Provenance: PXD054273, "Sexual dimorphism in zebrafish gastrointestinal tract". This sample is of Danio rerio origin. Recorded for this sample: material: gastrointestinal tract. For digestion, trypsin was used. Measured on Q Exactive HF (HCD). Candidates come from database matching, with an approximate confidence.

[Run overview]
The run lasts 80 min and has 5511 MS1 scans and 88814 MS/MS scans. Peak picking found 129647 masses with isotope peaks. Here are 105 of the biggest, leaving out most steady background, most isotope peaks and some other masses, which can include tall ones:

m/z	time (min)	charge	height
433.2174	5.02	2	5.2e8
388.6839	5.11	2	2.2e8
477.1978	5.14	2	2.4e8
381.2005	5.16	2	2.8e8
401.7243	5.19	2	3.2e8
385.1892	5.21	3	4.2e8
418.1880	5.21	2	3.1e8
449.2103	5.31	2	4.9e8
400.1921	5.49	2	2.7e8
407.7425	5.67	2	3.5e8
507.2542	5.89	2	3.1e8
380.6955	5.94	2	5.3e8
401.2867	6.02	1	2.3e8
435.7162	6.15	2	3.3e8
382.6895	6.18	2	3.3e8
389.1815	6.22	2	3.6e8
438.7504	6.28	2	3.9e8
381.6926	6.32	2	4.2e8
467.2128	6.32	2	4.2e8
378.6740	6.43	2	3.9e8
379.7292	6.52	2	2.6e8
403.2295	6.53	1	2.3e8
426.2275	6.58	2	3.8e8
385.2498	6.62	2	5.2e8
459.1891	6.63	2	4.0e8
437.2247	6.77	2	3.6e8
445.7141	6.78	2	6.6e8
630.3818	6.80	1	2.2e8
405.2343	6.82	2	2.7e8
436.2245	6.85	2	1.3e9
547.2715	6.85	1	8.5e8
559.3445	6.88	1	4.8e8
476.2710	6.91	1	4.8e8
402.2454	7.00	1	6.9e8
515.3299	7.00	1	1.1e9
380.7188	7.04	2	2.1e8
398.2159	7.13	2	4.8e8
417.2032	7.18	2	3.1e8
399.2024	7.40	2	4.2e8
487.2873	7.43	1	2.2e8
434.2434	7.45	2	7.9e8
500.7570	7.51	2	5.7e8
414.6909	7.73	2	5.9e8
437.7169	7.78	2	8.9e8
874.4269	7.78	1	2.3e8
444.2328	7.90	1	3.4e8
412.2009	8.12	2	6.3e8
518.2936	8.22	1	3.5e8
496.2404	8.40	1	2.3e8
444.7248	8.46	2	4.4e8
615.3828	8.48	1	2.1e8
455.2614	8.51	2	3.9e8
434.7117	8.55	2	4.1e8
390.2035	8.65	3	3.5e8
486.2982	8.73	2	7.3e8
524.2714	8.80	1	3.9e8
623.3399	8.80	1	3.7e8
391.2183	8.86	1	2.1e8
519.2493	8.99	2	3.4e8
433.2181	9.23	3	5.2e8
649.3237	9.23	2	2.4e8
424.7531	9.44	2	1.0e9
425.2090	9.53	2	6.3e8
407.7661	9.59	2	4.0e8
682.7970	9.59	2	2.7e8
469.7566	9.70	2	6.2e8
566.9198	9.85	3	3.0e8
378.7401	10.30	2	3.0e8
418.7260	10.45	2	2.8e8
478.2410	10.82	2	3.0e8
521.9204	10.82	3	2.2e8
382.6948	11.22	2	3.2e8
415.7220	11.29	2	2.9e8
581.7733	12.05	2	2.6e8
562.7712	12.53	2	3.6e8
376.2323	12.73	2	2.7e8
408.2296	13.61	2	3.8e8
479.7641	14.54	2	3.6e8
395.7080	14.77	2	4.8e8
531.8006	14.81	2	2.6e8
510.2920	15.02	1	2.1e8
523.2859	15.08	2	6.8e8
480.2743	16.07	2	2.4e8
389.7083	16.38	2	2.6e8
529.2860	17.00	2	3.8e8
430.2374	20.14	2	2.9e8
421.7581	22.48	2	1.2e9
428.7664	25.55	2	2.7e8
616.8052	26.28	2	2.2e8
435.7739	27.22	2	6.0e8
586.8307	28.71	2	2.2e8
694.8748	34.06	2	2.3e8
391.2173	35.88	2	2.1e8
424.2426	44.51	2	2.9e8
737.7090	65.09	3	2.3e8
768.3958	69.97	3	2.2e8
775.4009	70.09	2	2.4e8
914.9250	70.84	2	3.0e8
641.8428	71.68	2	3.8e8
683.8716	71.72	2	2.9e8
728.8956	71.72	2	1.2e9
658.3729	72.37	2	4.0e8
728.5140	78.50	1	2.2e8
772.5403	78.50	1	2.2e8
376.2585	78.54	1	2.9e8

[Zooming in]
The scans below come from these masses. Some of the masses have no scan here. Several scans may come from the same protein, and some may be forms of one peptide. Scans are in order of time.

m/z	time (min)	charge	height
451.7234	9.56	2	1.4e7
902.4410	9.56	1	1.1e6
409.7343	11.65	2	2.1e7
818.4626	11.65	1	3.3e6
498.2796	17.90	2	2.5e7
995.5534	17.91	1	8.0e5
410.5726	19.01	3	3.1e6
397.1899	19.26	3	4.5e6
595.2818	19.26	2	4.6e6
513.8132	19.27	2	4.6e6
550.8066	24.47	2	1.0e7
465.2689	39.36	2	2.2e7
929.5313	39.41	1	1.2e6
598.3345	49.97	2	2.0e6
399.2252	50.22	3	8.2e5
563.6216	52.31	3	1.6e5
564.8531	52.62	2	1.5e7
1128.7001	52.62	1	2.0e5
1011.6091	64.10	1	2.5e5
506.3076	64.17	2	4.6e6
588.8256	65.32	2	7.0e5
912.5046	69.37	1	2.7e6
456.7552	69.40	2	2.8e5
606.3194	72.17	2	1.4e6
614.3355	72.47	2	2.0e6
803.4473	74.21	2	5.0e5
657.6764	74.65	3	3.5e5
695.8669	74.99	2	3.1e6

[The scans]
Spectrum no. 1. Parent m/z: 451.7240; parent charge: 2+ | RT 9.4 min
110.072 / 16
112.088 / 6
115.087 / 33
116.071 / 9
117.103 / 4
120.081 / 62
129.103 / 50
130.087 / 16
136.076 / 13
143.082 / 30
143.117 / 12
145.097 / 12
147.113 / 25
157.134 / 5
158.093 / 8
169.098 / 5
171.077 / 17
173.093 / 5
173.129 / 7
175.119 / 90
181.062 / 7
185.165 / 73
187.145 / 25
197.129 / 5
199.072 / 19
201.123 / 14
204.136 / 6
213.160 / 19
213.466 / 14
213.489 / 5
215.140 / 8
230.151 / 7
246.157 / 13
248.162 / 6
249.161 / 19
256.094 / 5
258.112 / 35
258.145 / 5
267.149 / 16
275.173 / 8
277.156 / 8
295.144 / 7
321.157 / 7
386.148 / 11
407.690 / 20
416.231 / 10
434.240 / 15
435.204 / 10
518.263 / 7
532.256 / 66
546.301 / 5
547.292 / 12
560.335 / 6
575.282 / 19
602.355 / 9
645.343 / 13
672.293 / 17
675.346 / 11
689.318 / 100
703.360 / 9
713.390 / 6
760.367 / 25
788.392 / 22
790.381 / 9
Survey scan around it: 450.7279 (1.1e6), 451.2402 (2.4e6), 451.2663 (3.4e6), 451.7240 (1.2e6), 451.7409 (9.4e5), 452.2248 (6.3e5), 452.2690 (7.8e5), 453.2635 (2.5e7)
Peak annotations: y1 = 147.113; y2 = 275.173; y3 = 435.204; y4 = 532.256; y5 = 645.343; y6 = 760.367; b2 = 143.082; b3 = 258.112; y1-H2O = 129.103; y1-NH3 = 130.087; y2-NH3 = 258.145; y7-NH3++ = 407.690; a2 = 115.087; int PC(cam)Q = 386.148
Proposed peptide: AADLPC(cam)QK
Confidence in the match: 99%
Other possibilities: none
From: Fibronectin type-III domain-containing protein (LOC110437898, A0AB32TFN5)

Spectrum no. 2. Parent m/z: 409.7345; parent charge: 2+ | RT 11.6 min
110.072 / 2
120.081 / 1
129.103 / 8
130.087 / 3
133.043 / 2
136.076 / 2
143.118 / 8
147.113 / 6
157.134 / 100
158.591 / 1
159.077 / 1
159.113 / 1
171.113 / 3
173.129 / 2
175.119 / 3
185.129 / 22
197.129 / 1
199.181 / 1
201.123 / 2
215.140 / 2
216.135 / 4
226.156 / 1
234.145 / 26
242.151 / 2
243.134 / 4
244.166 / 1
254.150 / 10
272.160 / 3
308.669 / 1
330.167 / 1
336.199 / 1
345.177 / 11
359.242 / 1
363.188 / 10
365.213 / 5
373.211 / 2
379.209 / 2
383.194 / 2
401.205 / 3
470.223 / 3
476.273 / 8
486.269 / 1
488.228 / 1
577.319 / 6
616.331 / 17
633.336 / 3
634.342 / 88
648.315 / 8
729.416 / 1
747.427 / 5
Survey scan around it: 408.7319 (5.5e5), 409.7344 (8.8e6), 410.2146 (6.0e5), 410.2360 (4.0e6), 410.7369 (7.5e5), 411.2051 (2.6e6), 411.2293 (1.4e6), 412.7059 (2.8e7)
Peak annotations: y1 = 147.113; y2 = 234.145; y3 = 363.188; y4 = 476.273; y5 = 577.319; y6 = 634.342; y7 = 747.427; b2 = 185.129; b3 = 242.151; y1-H2O = 129.103; y1-NH3 = 130.087; y2-H2O = 216.135; y3-H2O = 345.177; y6-H2O = 616.331; y6-H2O++ = 308.669; y7-H2O = 729.416; y7-H2O++ = 365.213; a2 = 157.134; int LG-CO = 143.118; int GT = 159.077; int LG = 171.113; int TI-H2O = 197.129; int TI = 215.140; int IE = 243.134; int LGT-H2O = 254.150; int LGT = 272.160; int IES = 330.167; int GTIE = 401.205
Proposed peptide: ALGTIESK
Confidence in the match: 99%
Other possibilities: none
From: Fibronectin type-III domain-containing protein (LOC110437898, A0AB32TFN5)

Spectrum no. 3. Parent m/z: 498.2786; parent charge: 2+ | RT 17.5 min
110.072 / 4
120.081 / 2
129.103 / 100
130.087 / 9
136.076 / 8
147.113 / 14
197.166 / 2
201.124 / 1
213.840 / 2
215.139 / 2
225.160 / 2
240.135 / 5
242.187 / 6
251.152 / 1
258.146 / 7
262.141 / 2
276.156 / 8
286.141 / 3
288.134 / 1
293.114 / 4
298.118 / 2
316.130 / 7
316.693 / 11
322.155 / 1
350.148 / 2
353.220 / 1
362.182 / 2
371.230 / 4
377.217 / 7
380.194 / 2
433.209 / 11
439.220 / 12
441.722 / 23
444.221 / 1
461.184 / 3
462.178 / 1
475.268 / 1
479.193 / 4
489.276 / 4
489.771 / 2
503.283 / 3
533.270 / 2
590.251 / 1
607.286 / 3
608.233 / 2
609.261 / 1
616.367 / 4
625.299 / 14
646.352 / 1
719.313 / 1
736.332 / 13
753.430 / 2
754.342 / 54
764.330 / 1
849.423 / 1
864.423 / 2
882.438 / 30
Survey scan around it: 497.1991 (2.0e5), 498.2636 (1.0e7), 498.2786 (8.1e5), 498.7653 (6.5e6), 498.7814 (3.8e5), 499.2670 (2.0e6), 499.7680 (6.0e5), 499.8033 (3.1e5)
Peak annotations: y1 = 147.113; y2 = 262.141; y4 = 503.283; y5 = 616.367; y6 = 753.430; y6++ = 377.217; b3 = 380.194; y1-H2O = 129.103; y1-NH3 = 130.087; b3-H2O = 362.182; b4-H2O = 475.268; a2 = 215.139; p-H2O++ = 489.276; p-NH3++ = 489.771; H immonium = 110.072
Proposed peptide: ELHLIQDK
Confidence in the match: 90%
Other possibilities: none
From: Fibronectin type-III domain-containing protein (LOC110437898, A0AB32TFN5)

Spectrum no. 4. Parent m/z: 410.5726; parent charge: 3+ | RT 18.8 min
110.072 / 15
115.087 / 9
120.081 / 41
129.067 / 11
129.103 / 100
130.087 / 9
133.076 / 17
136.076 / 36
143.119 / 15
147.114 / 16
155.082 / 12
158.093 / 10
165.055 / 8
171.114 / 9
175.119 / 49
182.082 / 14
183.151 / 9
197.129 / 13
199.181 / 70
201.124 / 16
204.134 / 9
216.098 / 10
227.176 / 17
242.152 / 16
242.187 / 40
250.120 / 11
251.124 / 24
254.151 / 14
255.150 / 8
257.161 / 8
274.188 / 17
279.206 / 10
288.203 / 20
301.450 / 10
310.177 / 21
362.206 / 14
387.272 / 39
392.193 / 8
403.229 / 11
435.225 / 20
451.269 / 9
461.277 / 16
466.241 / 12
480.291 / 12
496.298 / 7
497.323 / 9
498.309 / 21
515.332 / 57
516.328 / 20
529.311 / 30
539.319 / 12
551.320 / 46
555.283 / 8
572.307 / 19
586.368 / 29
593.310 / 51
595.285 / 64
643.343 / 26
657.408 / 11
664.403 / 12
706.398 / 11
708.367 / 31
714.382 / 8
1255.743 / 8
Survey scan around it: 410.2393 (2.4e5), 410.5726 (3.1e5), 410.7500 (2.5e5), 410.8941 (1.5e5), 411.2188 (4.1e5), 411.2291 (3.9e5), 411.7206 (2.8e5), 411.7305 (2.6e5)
Peak annotations: y1 = 175.119; y2 = 274.188; y3 = 387.272; y4 = 515.332; y5 = 586.368; y6 = 657.408; b2 = 242.187; b5 = 572.307; b6 = 643.343; b7 = 714.382; y1-NH3 = 158.093; y2-NH3 = 257.161; y4-H2O = 497.323; y4-NH3 = 498.309; b5-NH3 = 555.283
Proposed peptide: KLDSQAAQLVR with an M+1 precursor
Confidence in the match: 99%
Other possibilities: none
From: Fibronectin type-III domain-containing protein (LOC110437898, A0AB32TFN5)

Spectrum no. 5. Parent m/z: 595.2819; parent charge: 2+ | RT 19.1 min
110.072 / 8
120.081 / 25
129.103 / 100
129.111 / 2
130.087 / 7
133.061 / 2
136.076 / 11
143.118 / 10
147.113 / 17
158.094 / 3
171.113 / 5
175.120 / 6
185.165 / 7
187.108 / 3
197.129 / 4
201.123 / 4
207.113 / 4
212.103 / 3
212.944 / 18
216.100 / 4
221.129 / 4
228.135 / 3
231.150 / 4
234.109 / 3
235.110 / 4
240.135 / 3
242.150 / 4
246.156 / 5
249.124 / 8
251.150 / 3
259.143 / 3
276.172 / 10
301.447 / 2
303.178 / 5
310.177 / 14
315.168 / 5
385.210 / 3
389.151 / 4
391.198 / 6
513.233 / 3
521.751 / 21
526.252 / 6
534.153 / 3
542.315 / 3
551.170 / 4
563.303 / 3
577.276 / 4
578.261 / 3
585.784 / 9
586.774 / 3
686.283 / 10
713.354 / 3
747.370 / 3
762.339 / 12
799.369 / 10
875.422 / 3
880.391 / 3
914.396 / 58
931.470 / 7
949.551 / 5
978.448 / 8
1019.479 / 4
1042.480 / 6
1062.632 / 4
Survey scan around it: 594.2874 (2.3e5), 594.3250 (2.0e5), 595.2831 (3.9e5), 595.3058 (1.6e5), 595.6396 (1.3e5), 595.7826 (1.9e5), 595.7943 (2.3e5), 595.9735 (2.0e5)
Peak annotations: y1 = 147.113; y2 = 310.177; y4 = 526.252; y5 = 686.283; y6 = 799.369; y7 = 914.396; y8 = 1042.480; y8++ = 521.751; b2 = 276.172; b3 = 391.198; b7 = 880.391; y1-H2O = 129.103; y1-NH3 = 130.087; b2-NH3 = 259.143; b8-H2O++ = 513.233; p-NH3++ = 586.774; int DLC(cam) = 389.151; F immonium = 120.081; Y immonium = 136.076
Proposed peptide: FKDLC(cam)SEYK
Confidence in the match: 99%
Other possibilities: none
From: Fibronectin type-III domain-containing protein (LOC110437898, A0AB32TFN5)

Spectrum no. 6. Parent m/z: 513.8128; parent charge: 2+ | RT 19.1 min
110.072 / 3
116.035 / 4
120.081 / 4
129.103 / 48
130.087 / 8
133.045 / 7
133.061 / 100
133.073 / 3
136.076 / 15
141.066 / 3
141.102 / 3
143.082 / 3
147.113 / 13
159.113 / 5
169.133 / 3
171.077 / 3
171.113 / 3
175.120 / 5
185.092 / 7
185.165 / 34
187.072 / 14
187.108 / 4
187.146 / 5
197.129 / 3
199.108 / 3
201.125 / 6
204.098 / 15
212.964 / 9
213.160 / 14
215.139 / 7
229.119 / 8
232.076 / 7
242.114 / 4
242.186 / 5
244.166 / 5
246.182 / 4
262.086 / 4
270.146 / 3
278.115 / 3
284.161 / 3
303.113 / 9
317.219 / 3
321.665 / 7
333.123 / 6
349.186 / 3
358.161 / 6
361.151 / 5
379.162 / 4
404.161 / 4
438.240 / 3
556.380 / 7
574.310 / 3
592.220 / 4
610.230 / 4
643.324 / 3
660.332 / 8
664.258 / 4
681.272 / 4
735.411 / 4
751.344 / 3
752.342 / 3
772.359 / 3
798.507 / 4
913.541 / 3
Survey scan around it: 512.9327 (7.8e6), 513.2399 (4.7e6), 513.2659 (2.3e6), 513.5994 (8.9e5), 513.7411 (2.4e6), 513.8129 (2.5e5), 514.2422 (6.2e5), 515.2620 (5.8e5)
Peak annotations: y1 = 147.113; y2 = 244.166; y5 = 556.380; y7 = 798.507; y8 = 913.541; b2 = 229.119; b3 = 358.161; y1-H2O = 129.103; y1-NH3 = 130.087; a2 = 201.125
Proposed peptide: LDEIALKPK
Confidence in the match: 90%
Other possibilities: none
From: Fibronectin type-III domain-containing protein (LOC110437898, A0AB32TFN5)

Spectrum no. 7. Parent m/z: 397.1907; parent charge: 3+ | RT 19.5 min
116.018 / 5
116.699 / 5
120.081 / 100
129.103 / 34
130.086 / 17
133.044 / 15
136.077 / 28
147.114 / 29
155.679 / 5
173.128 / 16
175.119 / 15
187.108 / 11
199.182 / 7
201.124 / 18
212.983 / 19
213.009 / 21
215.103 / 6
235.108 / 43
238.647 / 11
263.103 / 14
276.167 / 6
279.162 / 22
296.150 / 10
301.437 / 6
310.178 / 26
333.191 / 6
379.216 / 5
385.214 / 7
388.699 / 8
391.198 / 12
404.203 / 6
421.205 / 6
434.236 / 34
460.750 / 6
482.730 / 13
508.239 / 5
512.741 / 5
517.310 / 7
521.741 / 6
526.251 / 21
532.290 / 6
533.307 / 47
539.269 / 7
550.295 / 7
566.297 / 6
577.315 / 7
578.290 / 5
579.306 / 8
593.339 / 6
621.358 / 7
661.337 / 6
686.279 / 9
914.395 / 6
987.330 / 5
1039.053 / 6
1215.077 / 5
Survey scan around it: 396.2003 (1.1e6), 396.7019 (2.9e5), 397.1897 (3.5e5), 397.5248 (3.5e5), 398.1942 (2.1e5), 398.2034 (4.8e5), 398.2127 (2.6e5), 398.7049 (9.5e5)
The same neutral mass as scan 5, in a different charge state and at about the same time. Shared peaks include that scan's b2, b3, y1, y2, y4, y5, y7 and y8++.
Peak annotations: y1 = 147.114; y2 = 310.178; y4 = 526.251; y5 = 686.279; y7 = 914.395; y8++ = 521.741; b2 = 276.167; b3 = 391.198; y1-H2O = 129.103; y1-NH3 = 130.086; y3-H2O = 421.205; y4-H2O = 508.239; y8-H2O++ = 512.741; F immonium = 120.081; C(cam) immonium = 133.044; Y immonium = 136.077
Proposed peptide: FKDLC(cam)SEYK
Confidence in the match: 99%
Other possibilities: none
From: Fibronectin type-III domain-containing protein (LOC110437898, A0AB32TFN5)

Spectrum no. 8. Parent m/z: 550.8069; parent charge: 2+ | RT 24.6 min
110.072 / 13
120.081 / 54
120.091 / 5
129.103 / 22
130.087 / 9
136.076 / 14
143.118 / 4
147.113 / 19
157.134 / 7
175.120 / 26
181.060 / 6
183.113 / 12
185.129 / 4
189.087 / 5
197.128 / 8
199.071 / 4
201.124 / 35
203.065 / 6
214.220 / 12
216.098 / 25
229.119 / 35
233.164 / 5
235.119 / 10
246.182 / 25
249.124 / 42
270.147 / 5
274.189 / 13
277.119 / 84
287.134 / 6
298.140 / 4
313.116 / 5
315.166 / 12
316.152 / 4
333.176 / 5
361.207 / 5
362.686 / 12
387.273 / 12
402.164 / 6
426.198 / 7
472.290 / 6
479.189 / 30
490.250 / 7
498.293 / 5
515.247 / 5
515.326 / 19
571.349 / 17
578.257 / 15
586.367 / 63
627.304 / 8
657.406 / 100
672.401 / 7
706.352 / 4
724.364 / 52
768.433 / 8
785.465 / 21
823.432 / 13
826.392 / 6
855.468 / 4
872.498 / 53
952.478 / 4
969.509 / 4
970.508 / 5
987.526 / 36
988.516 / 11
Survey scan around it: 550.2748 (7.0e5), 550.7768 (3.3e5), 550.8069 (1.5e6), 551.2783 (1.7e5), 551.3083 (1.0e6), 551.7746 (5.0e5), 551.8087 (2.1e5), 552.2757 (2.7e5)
Peak annotations: y1 = 175.120; y2 = 274.189; y3 = 387.273; y5 = 586.367; y6 = 657.406; y7 = 785.465; y8 = 872.498; y9 = 987.526; b2 = 229.119; b3 = 316.152; b5 = 515.247; y7-NH3 = 768.433; y8-NH3 = 855.468; y9-H2O = 969.509; b3-H2O = 298.140; b4-H2O = 426.198; a2 = 201.124; int DS = 203.065; int SQ = 216.098; int SQA = 287.134; int DSQA = 402.164; y9-H2O iso1 = 970.508
Proposed peptide: LDSQAAQLVR
Confidence in the match: 99%
Other possibilities: none
From: Fibronectin type-III domain-containing protein (LOC110437898, A0AB32TFN5)

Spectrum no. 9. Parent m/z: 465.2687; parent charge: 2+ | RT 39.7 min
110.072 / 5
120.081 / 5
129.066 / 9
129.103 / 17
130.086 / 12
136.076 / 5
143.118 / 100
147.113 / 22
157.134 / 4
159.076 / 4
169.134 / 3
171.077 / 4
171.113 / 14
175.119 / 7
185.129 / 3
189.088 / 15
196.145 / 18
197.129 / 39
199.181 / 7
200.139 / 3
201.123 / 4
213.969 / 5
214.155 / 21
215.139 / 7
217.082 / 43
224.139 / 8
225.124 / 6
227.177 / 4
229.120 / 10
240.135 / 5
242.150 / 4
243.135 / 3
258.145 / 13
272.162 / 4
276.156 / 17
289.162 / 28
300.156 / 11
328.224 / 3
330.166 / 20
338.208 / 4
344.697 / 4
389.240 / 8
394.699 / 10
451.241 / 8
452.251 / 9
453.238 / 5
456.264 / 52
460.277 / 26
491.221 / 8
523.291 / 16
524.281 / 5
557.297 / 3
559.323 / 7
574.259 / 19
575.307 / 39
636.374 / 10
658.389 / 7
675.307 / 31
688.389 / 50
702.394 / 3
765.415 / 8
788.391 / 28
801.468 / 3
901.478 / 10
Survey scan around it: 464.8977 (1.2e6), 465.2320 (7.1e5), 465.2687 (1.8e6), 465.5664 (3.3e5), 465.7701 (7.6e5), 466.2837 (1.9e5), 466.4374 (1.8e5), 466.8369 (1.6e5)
Peak annotations: y1 = 147.113; y2 = 276.156; y3 = 389.240; y4 = 460.277; y5 = 575.307; y6 = 688.389; y6++ = 344.697; y7 = 801.468; b2 = 242.150; y1-H2O = 129.103; y1-NH3 = 130.086; y2-H2O = 258.145; y5-H2O = 557.297; b2-H2O = 224.139; b2-NH3 = 225.124; b3-NH3 = 338.208; b4-H2O = 452.251; b4-NH3 = 453.238; b5-H2O = 523.291; b6-H2O = 636.374; b7-H2O = 765.415; a2 = 214.155; p-H2O++ = 456.264; int LDA = 300.156
Proposed peptide: QILDALEK
Confidence in the match: 99%
Other possibilities: none
From: Fibronectin type-III domain-containing protein (LOC110437898, A0AB32TFN5)

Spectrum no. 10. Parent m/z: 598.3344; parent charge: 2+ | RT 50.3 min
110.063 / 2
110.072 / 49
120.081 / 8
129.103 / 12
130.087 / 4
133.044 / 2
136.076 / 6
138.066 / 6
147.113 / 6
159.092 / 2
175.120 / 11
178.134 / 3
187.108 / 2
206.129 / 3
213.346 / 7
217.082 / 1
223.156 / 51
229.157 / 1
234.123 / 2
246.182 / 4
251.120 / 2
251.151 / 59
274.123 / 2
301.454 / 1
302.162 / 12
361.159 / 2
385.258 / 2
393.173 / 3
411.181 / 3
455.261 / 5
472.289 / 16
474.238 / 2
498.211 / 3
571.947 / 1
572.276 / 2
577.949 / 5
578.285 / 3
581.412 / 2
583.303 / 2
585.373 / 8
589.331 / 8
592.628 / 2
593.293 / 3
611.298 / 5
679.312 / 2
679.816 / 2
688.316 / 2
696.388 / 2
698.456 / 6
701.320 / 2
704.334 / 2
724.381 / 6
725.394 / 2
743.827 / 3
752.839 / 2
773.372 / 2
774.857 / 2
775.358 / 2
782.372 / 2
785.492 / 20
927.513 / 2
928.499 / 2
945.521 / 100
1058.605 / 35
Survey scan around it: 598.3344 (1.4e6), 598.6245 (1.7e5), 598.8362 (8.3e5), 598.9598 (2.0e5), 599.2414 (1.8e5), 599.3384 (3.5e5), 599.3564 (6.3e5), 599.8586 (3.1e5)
Peak annotations: y1 = 175.120; y4 = 472.289; y5 = 585.373; y6 = 698.456; y7 = 785.492; y8 = 945.521; y9 = 1058.605; b2 = 251.151; b3 = 411.181; b4 = 498.211; b5 = 611.298; b6 = 724.381; y4-NH3 = 455.261; y8-H2O = 927.513; y8-NH3 = 928.499; b3-H2O = 393.173; b5-H2O = 593.293; a2 = 223.156; a5 = 583.303; a6 = 696.388; p-H2O++ = 589.331; int LC(cam) = 274.123; int LC(cam)SL = 474.238; H immonium = 110.072; C(cam) immonium = 133.044
Proposed peptide: HLC(cam)SLLPSIR
Confidence in the match: 99%
Other possibilities: none
From: Fibronectin type-III domain-containing protein (LOC110437898, A0AB32TFN5)

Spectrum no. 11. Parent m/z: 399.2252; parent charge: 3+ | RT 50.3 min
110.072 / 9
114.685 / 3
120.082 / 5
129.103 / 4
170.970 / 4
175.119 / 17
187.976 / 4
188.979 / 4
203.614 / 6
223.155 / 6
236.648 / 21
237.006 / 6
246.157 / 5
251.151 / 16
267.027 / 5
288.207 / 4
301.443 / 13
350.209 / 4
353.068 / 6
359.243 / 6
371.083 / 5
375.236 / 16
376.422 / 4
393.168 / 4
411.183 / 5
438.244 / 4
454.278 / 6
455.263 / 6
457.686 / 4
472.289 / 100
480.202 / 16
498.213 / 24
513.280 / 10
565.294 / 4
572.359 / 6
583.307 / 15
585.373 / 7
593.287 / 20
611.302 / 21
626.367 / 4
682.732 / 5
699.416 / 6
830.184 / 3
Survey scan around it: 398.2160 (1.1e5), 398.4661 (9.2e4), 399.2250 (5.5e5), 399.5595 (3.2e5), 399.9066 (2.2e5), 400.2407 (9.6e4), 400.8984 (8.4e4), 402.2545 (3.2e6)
The same neutral mass as scan 10, in a different charge state and at about the same time. Shared peaks include scan 10's b2, b3, b4, b5, y1, y4 and y5.
Peak annotations: y1 = 175.119; y2 = 288.207; y3 = 375.236; y4 = 472.289; y4++ = 236.648; y5 = 585.373; b2 = 251.151; b3 = 411.183; b4 = 498.213; b5 = 611.302; y4-H2O = 454.278; y4-NH3 = 455.263; b3-H2O = 393.168; b4-H2O = 480.202; b5-H2O = 593.287; a2 = 223.155; a5 = 583.307; H immonium = 110.072
Proposed peptide: HLC(cam)SLLPSIR
Confidence in the match: 99%
Other possibilities: none
From: Fibronectin type-III domain-containing protein (LOC110437898, A0AB32TFN5)

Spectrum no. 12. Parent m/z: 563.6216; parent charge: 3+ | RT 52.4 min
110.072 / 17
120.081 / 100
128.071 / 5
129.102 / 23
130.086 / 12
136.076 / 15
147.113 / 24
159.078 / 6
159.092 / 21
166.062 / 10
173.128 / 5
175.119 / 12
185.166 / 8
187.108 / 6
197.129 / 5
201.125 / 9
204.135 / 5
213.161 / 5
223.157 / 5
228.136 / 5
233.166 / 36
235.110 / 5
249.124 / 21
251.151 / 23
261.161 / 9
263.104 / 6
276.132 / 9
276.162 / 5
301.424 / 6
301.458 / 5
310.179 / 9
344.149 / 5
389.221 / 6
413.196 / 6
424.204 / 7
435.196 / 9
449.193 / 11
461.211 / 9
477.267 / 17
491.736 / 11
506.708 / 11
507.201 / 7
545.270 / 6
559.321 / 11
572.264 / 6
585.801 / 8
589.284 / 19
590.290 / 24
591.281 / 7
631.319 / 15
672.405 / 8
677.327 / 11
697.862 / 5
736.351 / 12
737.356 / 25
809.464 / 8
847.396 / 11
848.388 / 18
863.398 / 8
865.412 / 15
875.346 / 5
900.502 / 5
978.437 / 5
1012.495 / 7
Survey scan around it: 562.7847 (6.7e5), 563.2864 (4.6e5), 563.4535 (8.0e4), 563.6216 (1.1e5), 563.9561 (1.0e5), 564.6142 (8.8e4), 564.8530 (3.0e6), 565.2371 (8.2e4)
Peak annotations: y1 = 147.113; y6 = 559.321; y7 = 672.405; y8 = 809.464; y11++ = 585.801; y1-H2O = 129.102; y1-NH3 = 130.086; y13-NH3++ = 697.862; a2 = 249.124; H immonium = 110.072; F immonium = 120.081
Proposed peptide: FEQLTMEHLGAGNIK with an M+1 precursor
Confidence in the match: 90%
Other possibilities: none
From: Fibronectin type-III domain-containing protein (LOC110437898, A0AB32TFN5)

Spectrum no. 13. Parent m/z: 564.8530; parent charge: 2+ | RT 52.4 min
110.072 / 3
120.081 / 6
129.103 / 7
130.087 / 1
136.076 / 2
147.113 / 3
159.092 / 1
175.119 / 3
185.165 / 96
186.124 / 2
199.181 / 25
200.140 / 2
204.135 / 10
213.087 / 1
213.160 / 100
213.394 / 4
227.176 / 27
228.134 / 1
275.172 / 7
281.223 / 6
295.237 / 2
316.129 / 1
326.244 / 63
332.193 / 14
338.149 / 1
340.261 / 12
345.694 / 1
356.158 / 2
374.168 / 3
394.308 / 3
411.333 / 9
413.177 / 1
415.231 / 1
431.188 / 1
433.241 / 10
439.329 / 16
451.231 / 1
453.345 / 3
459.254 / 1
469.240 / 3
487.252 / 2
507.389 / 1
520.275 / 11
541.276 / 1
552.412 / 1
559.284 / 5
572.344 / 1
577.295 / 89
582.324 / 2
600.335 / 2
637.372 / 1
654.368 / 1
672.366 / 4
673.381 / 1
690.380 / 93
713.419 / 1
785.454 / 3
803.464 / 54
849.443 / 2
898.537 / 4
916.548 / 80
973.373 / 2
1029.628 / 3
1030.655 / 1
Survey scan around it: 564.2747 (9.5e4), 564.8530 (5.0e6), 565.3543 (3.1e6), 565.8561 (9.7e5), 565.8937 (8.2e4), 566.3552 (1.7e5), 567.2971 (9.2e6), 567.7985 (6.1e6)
Peak annotations: y1 = 147.113; y2 = 204.135; y3 = 275.172; y4 = 332.193; y5 = 433.241; y6 = 520.275; y7 = 577.295; y8 = 690.380; y8++ = 345.694; y9 = 803.464; y10 = 916.548; y11 = 1029.628; b2 = 213.160; b3 = 326.244; b4 = 439.329; b5 = 552.412; y1-H2O = 129.103; y1-NH3 = 130.087; y2-H2O = 186.124; y5-H2O = 415.231; y7-H2O = 559.284; y8-H2O = 672.366; y9-H2O = 785.454; y10-H2O = 898.537; a2 = 185.165; a4 = 411.333; int IL-CO = 199.181; int IL = 227.176; int ILL = 340.261; int ILLL = 453.345
Proposed peptide: VILLLGSTGAGK
Confidence in the match: 99%
Other possibilities: none
From: Fibronectin type-III domain-containing protein (LOC110437898, A0AB32TFN5)

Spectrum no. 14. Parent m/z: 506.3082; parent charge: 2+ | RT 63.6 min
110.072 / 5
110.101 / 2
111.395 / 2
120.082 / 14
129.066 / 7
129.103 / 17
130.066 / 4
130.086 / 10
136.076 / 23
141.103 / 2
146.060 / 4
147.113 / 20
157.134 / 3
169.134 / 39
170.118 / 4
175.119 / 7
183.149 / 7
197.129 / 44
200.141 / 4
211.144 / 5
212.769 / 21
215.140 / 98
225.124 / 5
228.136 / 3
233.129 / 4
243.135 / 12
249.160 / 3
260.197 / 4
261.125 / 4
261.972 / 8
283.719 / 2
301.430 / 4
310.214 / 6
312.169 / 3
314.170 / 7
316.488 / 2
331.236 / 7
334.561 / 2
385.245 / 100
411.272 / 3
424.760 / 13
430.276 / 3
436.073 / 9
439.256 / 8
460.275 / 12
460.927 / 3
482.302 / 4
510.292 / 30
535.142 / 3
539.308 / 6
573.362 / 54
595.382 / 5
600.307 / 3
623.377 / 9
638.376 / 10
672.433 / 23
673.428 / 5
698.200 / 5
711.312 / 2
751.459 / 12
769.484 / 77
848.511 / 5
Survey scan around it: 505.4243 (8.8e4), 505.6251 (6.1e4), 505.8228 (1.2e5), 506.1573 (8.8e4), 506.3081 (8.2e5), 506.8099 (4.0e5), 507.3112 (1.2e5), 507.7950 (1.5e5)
Peak annotations: y1 = 147.113; y2 = 260.197; y3 = 331.236; y4 = 460.275; y5 = 573.362; y6 = 672.433; y7 = 769.484; y7++ = 385.245; b2 = 243.135; b4 = 439.256; y1-H2O = 129.103; y1-NH3 = 130.086; b2-H2O = 225.124; a2 = 215.140; int PV-CO = 169.134; int IP-CO = 183.149; int PV = 197.129; int IP = 211.144; int IPV = 310.214; int LEA = 314.170; int PVLEA = 510.292; int PVLEAI = 623.377
Proposed peptide: EIPVLEAIK
Confidence in the match: 99%
Other possibilities: none
From: Fibronectin type-III domain-containing protein (LOC110437898, A0AB32TFN5)

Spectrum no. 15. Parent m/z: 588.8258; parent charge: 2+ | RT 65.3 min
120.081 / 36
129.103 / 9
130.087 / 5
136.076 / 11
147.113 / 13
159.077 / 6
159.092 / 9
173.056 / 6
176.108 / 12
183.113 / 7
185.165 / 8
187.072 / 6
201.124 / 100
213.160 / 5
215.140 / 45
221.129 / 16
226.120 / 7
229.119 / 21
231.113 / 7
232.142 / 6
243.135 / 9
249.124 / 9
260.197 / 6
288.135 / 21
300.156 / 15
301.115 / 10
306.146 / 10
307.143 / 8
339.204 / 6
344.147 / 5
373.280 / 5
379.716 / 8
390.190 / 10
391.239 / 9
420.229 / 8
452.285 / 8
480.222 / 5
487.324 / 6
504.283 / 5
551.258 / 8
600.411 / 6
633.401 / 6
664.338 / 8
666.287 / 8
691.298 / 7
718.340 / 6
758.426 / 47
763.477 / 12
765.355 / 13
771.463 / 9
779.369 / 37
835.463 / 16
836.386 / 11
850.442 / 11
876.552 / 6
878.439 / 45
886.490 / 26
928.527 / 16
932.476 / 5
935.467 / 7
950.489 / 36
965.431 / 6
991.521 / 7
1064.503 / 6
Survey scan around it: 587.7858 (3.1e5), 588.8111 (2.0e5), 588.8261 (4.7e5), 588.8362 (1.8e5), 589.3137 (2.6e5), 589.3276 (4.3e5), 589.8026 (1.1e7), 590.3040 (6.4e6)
Peak annotations: y1 = 147.113; y2 = 307.143; y3 = 420.229; y6 = 758.426; y6++ = 379.716; y8 = 928.527; b2 = 249.124; b3 = 306.146; y1-H2O = 129.103; y1-NH3 = 130.087; b2-H2O = 231.113; b3-H2O = 288.135; a2 = 221.129; int LPQ = 339.204; int LPQI = 452.285; F immonium = 120.081
Proposed peptide: FTGLPQILC(cam)K
Confidence in the match: 99%
Other possibilities: none
From: Uncharacterized protein si:dkey-103k4.2 isoform X1 (si:dkey-103k4.2, A0AC58IHA3)

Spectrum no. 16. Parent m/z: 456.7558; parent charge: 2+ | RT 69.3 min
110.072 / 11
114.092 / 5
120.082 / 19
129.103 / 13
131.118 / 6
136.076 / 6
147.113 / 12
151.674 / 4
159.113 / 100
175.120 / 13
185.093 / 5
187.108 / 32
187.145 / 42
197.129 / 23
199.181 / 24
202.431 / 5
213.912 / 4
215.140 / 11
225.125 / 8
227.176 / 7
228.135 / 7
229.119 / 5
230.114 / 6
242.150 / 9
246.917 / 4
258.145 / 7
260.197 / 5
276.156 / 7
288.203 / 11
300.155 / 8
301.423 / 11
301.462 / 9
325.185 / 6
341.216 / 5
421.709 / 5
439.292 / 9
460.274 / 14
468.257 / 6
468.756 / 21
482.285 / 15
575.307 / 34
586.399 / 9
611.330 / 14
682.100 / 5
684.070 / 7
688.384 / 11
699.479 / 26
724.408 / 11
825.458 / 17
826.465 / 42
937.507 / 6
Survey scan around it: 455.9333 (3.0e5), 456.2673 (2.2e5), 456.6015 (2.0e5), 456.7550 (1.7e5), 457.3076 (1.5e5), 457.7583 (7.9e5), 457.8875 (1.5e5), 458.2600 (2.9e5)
Against scan 9, this peptide measures about 17.03 Da lighter. The peaks in common include that scan's y1, y2, y4, y5 and y6. Shifted by that mass: scan 9's b2 to 225.125.
Peak annotations: y1 = 147.113; y2 = 276.156; y4 = 460.274; y5 = 575.307; y6 = 688.384; b2 = 225.125; y1-H2O = 129.103; y2-H2O = 258.145; a2 = 197.129
Proposed peptide: (pyro)-QILDALEK
Confidence in the match: 99%
Other possibilities: none
From: Fibronectin type-III domain-containing protein (LOC110437898, A0AB32TFN5)
Looks chimeric with: SVILQTLEGHLR (3+, m/z 455.93): y1 = 175.120; b2 = 187.108; y2 = 288.203; y4 = 482.285; y5 = 611.330; y6 = 724.408; y7 = 825.458

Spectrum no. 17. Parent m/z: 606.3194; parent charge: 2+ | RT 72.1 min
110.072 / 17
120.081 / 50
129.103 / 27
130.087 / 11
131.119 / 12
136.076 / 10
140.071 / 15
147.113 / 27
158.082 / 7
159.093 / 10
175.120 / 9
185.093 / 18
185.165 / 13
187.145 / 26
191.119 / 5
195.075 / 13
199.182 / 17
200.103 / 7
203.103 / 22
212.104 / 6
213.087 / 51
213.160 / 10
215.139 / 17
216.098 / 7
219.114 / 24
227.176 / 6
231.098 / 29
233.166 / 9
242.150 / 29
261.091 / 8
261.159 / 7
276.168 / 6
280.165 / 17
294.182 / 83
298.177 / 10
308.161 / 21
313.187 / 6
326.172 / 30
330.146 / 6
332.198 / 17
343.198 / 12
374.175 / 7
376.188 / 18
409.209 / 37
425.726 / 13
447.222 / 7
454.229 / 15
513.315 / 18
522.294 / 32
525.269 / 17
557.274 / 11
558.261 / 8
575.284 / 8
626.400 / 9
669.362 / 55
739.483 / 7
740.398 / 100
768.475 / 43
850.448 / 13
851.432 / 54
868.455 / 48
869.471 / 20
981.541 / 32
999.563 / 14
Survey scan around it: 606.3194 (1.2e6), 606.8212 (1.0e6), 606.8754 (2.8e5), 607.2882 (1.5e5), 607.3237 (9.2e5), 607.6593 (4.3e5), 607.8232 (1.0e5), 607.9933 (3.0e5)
Peak annotations: y1 = 147.113; y2 = 294.182; y3 = 409.209; y4 = 522.294; y5 = 669.362; y6 = 740.398; y7 = 868.455; y8 = 981.541; b2 = 231.098; y1-H2O = 129.103; y1-NH3 = 130.087; y7-H2O = 850.448; y7-NH3 = 851.432; y7-H2O++ = 425.726; b2-H2O = 213.087; b3-H2O = 326.172; b4-H2O = 454.229; b5-H2O = 525.269; a2 = 203.103; int TI-CO = 187.145; int AF-CO = 191.119; int QA = 200.103; int TI = 215.139; int AF = 219.114; int FL-CO = 233.166; int IQ = 242.150; int FL = 261.159; int IQA = 313.187; int AFL = 332.198; int TIQ = 343.198; int FLD = 376.188; int AFLD = 447.222; F immonium = 120.081
Proposed peptide: ETIQAFLDFK
Confidence in the match: 99%
Other possibilities: none
From: Fibronectin type-III domain-containing protein (LOC110437898, A0AB32TFN5)

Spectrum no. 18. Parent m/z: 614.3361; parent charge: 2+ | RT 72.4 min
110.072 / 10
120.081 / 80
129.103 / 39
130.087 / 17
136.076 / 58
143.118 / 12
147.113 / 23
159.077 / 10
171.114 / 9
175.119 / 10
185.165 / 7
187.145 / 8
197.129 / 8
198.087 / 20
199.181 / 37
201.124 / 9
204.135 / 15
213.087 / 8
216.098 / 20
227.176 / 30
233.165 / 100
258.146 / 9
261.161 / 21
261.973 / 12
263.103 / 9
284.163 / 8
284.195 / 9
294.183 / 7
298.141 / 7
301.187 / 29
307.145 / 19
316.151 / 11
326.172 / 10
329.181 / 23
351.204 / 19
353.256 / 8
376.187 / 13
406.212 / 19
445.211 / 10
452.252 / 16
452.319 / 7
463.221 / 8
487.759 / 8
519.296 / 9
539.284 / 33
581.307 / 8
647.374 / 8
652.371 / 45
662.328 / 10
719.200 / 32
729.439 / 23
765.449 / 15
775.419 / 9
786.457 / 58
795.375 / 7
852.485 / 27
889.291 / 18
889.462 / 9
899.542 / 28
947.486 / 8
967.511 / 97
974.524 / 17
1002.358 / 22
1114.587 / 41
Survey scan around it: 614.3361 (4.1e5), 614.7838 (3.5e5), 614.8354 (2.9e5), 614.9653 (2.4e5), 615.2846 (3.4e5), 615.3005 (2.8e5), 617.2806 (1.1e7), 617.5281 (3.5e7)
Peak annotations: y1 = 147.113; y2 = 204.135; y3 = 351.204; y4 = 452.252; y5 = 539.284; y6 = 652.371; y7 = 765.449; y8 = 852.485; y9 = 967.511; y10 = 1114.587; b2 = 261.161; b3 = 376.187; b4 = 463.221; y1-H2O = 129.103; y1-NH3 = 130.087; b4-H2O = 445.211; a2 = 233.165; int IL-CO = 199.181; int SI = 201.124; int IL = 227.176; int FD = 263.103; int DSI-H2O = 298.141; int DSI = 316.151; F immonium = 120.081
Proposed peptide: IFDSILSTFGK
Confidence in the match: 99%
Other possibilities: none
From: Fibronectin type-III domain-containing protein (LOC110437898, A0AB32TFN5)

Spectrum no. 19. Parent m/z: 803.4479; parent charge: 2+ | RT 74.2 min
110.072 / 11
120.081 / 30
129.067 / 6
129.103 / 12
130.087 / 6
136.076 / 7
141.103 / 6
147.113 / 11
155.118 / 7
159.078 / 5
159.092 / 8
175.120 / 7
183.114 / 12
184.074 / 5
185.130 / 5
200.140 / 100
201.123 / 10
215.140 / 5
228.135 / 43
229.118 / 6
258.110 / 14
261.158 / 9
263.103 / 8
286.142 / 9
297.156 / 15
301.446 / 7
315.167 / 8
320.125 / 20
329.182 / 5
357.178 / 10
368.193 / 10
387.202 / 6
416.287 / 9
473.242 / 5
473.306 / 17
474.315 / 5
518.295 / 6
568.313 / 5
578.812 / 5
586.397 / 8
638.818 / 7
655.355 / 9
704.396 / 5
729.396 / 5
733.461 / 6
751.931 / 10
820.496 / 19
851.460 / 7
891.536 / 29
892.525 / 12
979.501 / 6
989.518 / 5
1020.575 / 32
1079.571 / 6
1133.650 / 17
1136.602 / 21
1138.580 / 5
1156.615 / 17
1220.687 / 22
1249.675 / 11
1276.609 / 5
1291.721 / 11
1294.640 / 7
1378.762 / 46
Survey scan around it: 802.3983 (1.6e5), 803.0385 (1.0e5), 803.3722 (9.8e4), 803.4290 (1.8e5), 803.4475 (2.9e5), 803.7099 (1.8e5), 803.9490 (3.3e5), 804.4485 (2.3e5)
Peak annotations: y1 = 147.113; y4 = 416.287; y5 = 473.306; y6 = 586.397; y7 = 733.461; y8 = 820.496; y9 = 891.536; y10 = 1020.575; y11 = 1133.650; y12 = 1220.687; y13 = 1291.721; y14 = 1378.762; b2 = 228.135; b3 = 315.167; b5 = 473.242; y1-H2O = 129.103; y1-NH3 = 130.087; b3-H2O = 297.156; b4-H2O = 368.193; b6-H2O = 568.313; a2 = 200.140; int SA = 159.078; int IS-H2O = 183.114; int IS = 201.123; int FI = 261.158; F immonium = 120.081
Proposed peptide: NISASLEASFIGGLVK
Confidence in the match: 99%
Other possibilities: none
From: Fibronectin type-III domain-containing protein (LOC110437898, A0AB32TFN5)

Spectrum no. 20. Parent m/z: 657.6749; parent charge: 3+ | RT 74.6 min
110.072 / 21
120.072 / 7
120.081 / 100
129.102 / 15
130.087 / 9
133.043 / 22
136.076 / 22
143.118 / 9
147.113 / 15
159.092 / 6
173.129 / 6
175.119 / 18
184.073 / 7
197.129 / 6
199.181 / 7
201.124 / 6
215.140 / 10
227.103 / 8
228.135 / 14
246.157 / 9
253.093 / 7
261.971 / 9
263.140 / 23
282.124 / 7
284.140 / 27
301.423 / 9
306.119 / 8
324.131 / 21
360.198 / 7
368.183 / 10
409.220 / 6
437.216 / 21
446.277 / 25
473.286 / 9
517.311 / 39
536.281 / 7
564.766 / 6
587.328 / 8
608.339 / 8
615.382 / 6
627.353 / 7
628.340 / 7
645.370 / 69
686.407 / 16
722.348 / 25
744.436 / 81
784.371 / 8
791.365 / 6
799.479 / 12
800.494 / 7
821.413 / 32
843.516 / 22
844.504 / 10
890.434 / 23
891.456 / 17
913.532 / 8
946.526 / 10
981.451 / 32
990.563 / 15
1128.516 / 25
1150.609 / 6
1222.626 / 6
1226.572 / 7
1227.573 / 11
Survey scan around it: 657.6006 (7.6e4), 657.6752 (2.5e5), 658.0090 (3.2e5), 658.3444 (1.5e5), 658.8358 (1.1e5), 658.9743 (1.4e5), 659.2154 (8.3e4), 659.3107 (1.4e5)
Peak annotations: y1 = 175.119; y2 = 246.157; y4 = 446.277; y5 = 517.311; y6 = 645.370; y7 = 744.436; y8 = 843.516; y9 = 990.563; y10 = 1150.609; b5 = 536.281; b7 = 722.348; b8 = 821.413; b9 = 981.451; b10 = 1128.516; b10++ = 564.766; b11 = 1227.573; y6-H2O = 627.353; y6-NH3 = 628.340; b17-NH3++ = 890.434; a2 = 143.118; int SL-CO = 173.129; int SL = 201.124; int VQ = 228.135; int DH = 253.093; int HIDA = 437.216; H immonium = 110.072; F immonium = 120.081; C(cam) immonium = 133.043
Proposed peptide: GIDHIDAVC(cam)FVVQASLAR
Confidence in the match: 99%
Other possibilities: none
From: Fibronectin type-III domain-containing protein (LOC110437898, A0AB32TFN5)

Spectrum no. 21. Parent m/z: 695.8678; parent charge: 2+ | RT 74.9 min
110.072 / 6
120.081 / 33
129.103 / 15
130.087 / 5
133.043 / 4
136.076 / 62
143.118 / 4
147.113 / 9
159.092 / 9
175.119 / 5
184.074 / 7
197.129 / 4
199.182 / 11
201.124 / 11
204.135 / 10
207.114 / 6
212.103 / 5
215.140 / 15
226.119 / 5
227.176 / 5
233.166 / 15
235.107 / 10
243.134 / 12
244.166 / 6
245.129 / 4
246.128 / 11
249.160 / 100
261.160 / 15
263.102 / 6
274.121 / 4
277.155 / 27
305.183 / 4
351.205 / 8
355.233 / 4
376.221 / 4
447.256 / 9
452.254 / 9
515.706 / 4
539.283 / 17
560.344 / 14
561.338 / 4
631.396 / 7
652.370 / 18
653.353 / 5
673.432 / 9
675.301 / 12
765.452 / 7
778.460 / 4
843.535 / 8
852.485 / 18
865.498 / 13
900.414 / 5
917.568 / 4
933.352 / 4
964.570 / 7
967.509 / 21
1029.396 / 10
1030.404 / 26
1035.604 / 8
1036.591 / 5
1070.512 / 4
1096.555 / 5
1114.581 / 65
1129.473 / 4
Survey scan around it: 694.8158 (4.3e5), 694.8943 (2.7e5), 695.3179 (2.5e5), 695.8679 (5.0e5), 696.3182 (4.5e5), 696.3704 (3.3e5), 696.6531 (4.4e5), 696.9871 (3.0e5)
Compared with scan 18, this peptide measures about 163.06 Da heavier. The peaks in common include scan 18's y3, y4, y5, y6, y7, y8, y9 and y10.
Peak annotations: y1 = 147.113; y2 = 204.135; y3 = 351.205; y4 = 452.254; y5 = 539.283; y6 = 652.370; y7 = 765.452; y8 = 852.485; y9 = 967.509; y10 = 1114.581; b2 = 277.155; y1-H2O = 129.103; y1-NH3 = 130.087; a2 = 249.160; int IL-CO = 199.182; int SI = 201.124; int IL = 227.176; int IF-CO = 233.166; int FD-CO = 235.107; int IF = 261.160; int FD = 263.102; F immonium = 120.081; Y immonium = 136.076
Proposed peptide: YIFDSILSTFGK
Confidence in the match: 99%
Other possibilities: none
From: Fibronectin type-III domain-containing protein (LOC110437898, A0AB32TFN5)

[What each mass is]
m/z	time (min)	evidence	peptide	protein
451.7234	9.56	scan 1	AADLPC(cam)QK	Fibronectin type-III domain-containing protein (A0AB32TFN5)
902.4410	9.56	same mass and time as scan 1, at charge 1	AADLPC(cam)QK	Fibronectin type-III domain-containing protein (A0AB32TFN5)
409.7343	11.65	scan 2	ALGTIESK	Fibronectin type-III domain-containing protein (A0AB32TFN5)
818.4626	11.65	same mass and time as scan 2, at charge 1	ALGTIESK	Fibronectin type-III domain-containing protein (A0AB32TFN5)
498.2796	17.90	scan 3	ELHLIQDK	Fibronectin type-III domain-containing protein (A0AB32TFN5)
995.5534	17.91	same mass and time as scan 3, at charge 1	ELHLIQDK	Fibronectin type-III domain-containing protein (A0AB32TFN5)
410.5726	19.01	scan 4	KLDSQAAQLVR with an M+1 precursor	Fibronectin type-III domain-containing protein (A0AB32TFN5)
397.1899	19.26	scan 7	FKDLC(cam)SEYK	Fibronectin type-III domain-containing protein (A0AB32TFN5)
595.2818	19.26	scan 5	FKDLC(cam)SEYK	Fibronectin type-III domain-containing protein (A0AB32TFN5)
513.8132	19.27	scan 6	LDEIALKPK	Fibronectin type-III domain-containing protein (A0AB32TFN5)
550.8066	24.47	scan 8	LDSQAAQLVR	Fibronectin type-III domain-containing protein (A0AB32TFN5)
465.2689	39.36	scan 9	QILDALEK	Fibronectin type-III domain-containing protein (A0AB32TFN5)
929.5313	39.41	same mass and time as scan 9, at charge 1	QILDALEK	Fibronectin type-III domain-containing protein (A0AB32TFN5)
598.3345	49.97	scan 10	HLC(cam)SLLPSIR	Fibronectin type-III domain-containing protein (A0AB32TFN5)
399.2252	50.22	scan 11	HLC(cam)SLLPSIR	Fibronectin type-III domain-containing protein (A0AB32TFN5)
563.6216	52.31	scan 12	FEQLTMEHLGAGNIK with an M+1 precursor	Fibronectin type-III domain-containing protein (A0AB32TFN5)
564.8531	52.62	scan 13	VILLLGSTGAGK	Fibronectin type-III domain-containing protein (A0AB32TFN5)
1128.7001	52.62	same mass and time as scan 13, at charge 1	VILLLGSTGAGK	Fibronectin type-III domain-containing protein (A0AB32TFN5)
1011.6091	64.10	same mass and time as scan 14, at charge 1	EIPVLEAIK	Fibronectin type-III domain-containing protein (A0AB32TFN5)
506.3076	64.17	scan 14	EIPVLEAIK	Fibronectin type-III domain-containing protein (A0AB32TFN5)
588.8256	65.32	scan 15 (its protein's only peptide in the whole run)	FTGLPQILC(cam)K	si:dkey-103k4.2 (rests on one peptide)
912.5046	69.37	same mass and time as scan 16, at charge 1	(pyro)-QILDALEK	Fibronectin type-III domain-containing protein (A0AB32TFN5)
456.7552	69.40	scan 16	(pyro)-QILDALEK	Fibronectin type-III domain-containing protein (A0AB32TFN5)
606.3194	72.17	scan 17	ETIQAFLDFK	Fibronectin type-III domain-containing protein (A0AB32TFN5)
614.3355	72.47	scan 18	IFDSILSTFGK	Fibronectin type-III domain-containing protein (A0AB32TFN5)
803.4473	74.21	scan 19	NISASLEASFIGGLVK	Fibronectin type-III domain-containing protein (A0AB32TFN5)
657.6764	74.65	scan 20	GIDHIDAVC(cam)FVVQASLAR	Fibronectin type-III domain-containing protein (A0AB32TFN5)
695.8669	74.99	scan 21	YIFDSILSTFGK	Fibronectin type-III domain-containing protein (A0AB32TFN5)

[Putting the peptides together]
- Scans 1, 2, 3, 4, 5, 6, 7, 8, 9, 10, 11, 12, 13, 14, 16, 17, 18, 19, 20 and 21: 17 peptides of Fibronectin type-III domain-containing protein (LOC110437898, A0AB32TFN5). These scans cover residues 71-86, 116-130, 255-265, 311-319, 325-334, 463-472, 766-777, 868-885, 892-903, 920-936, 996-1003, 1159-1174 and 1189-1197 of its 1291 residues.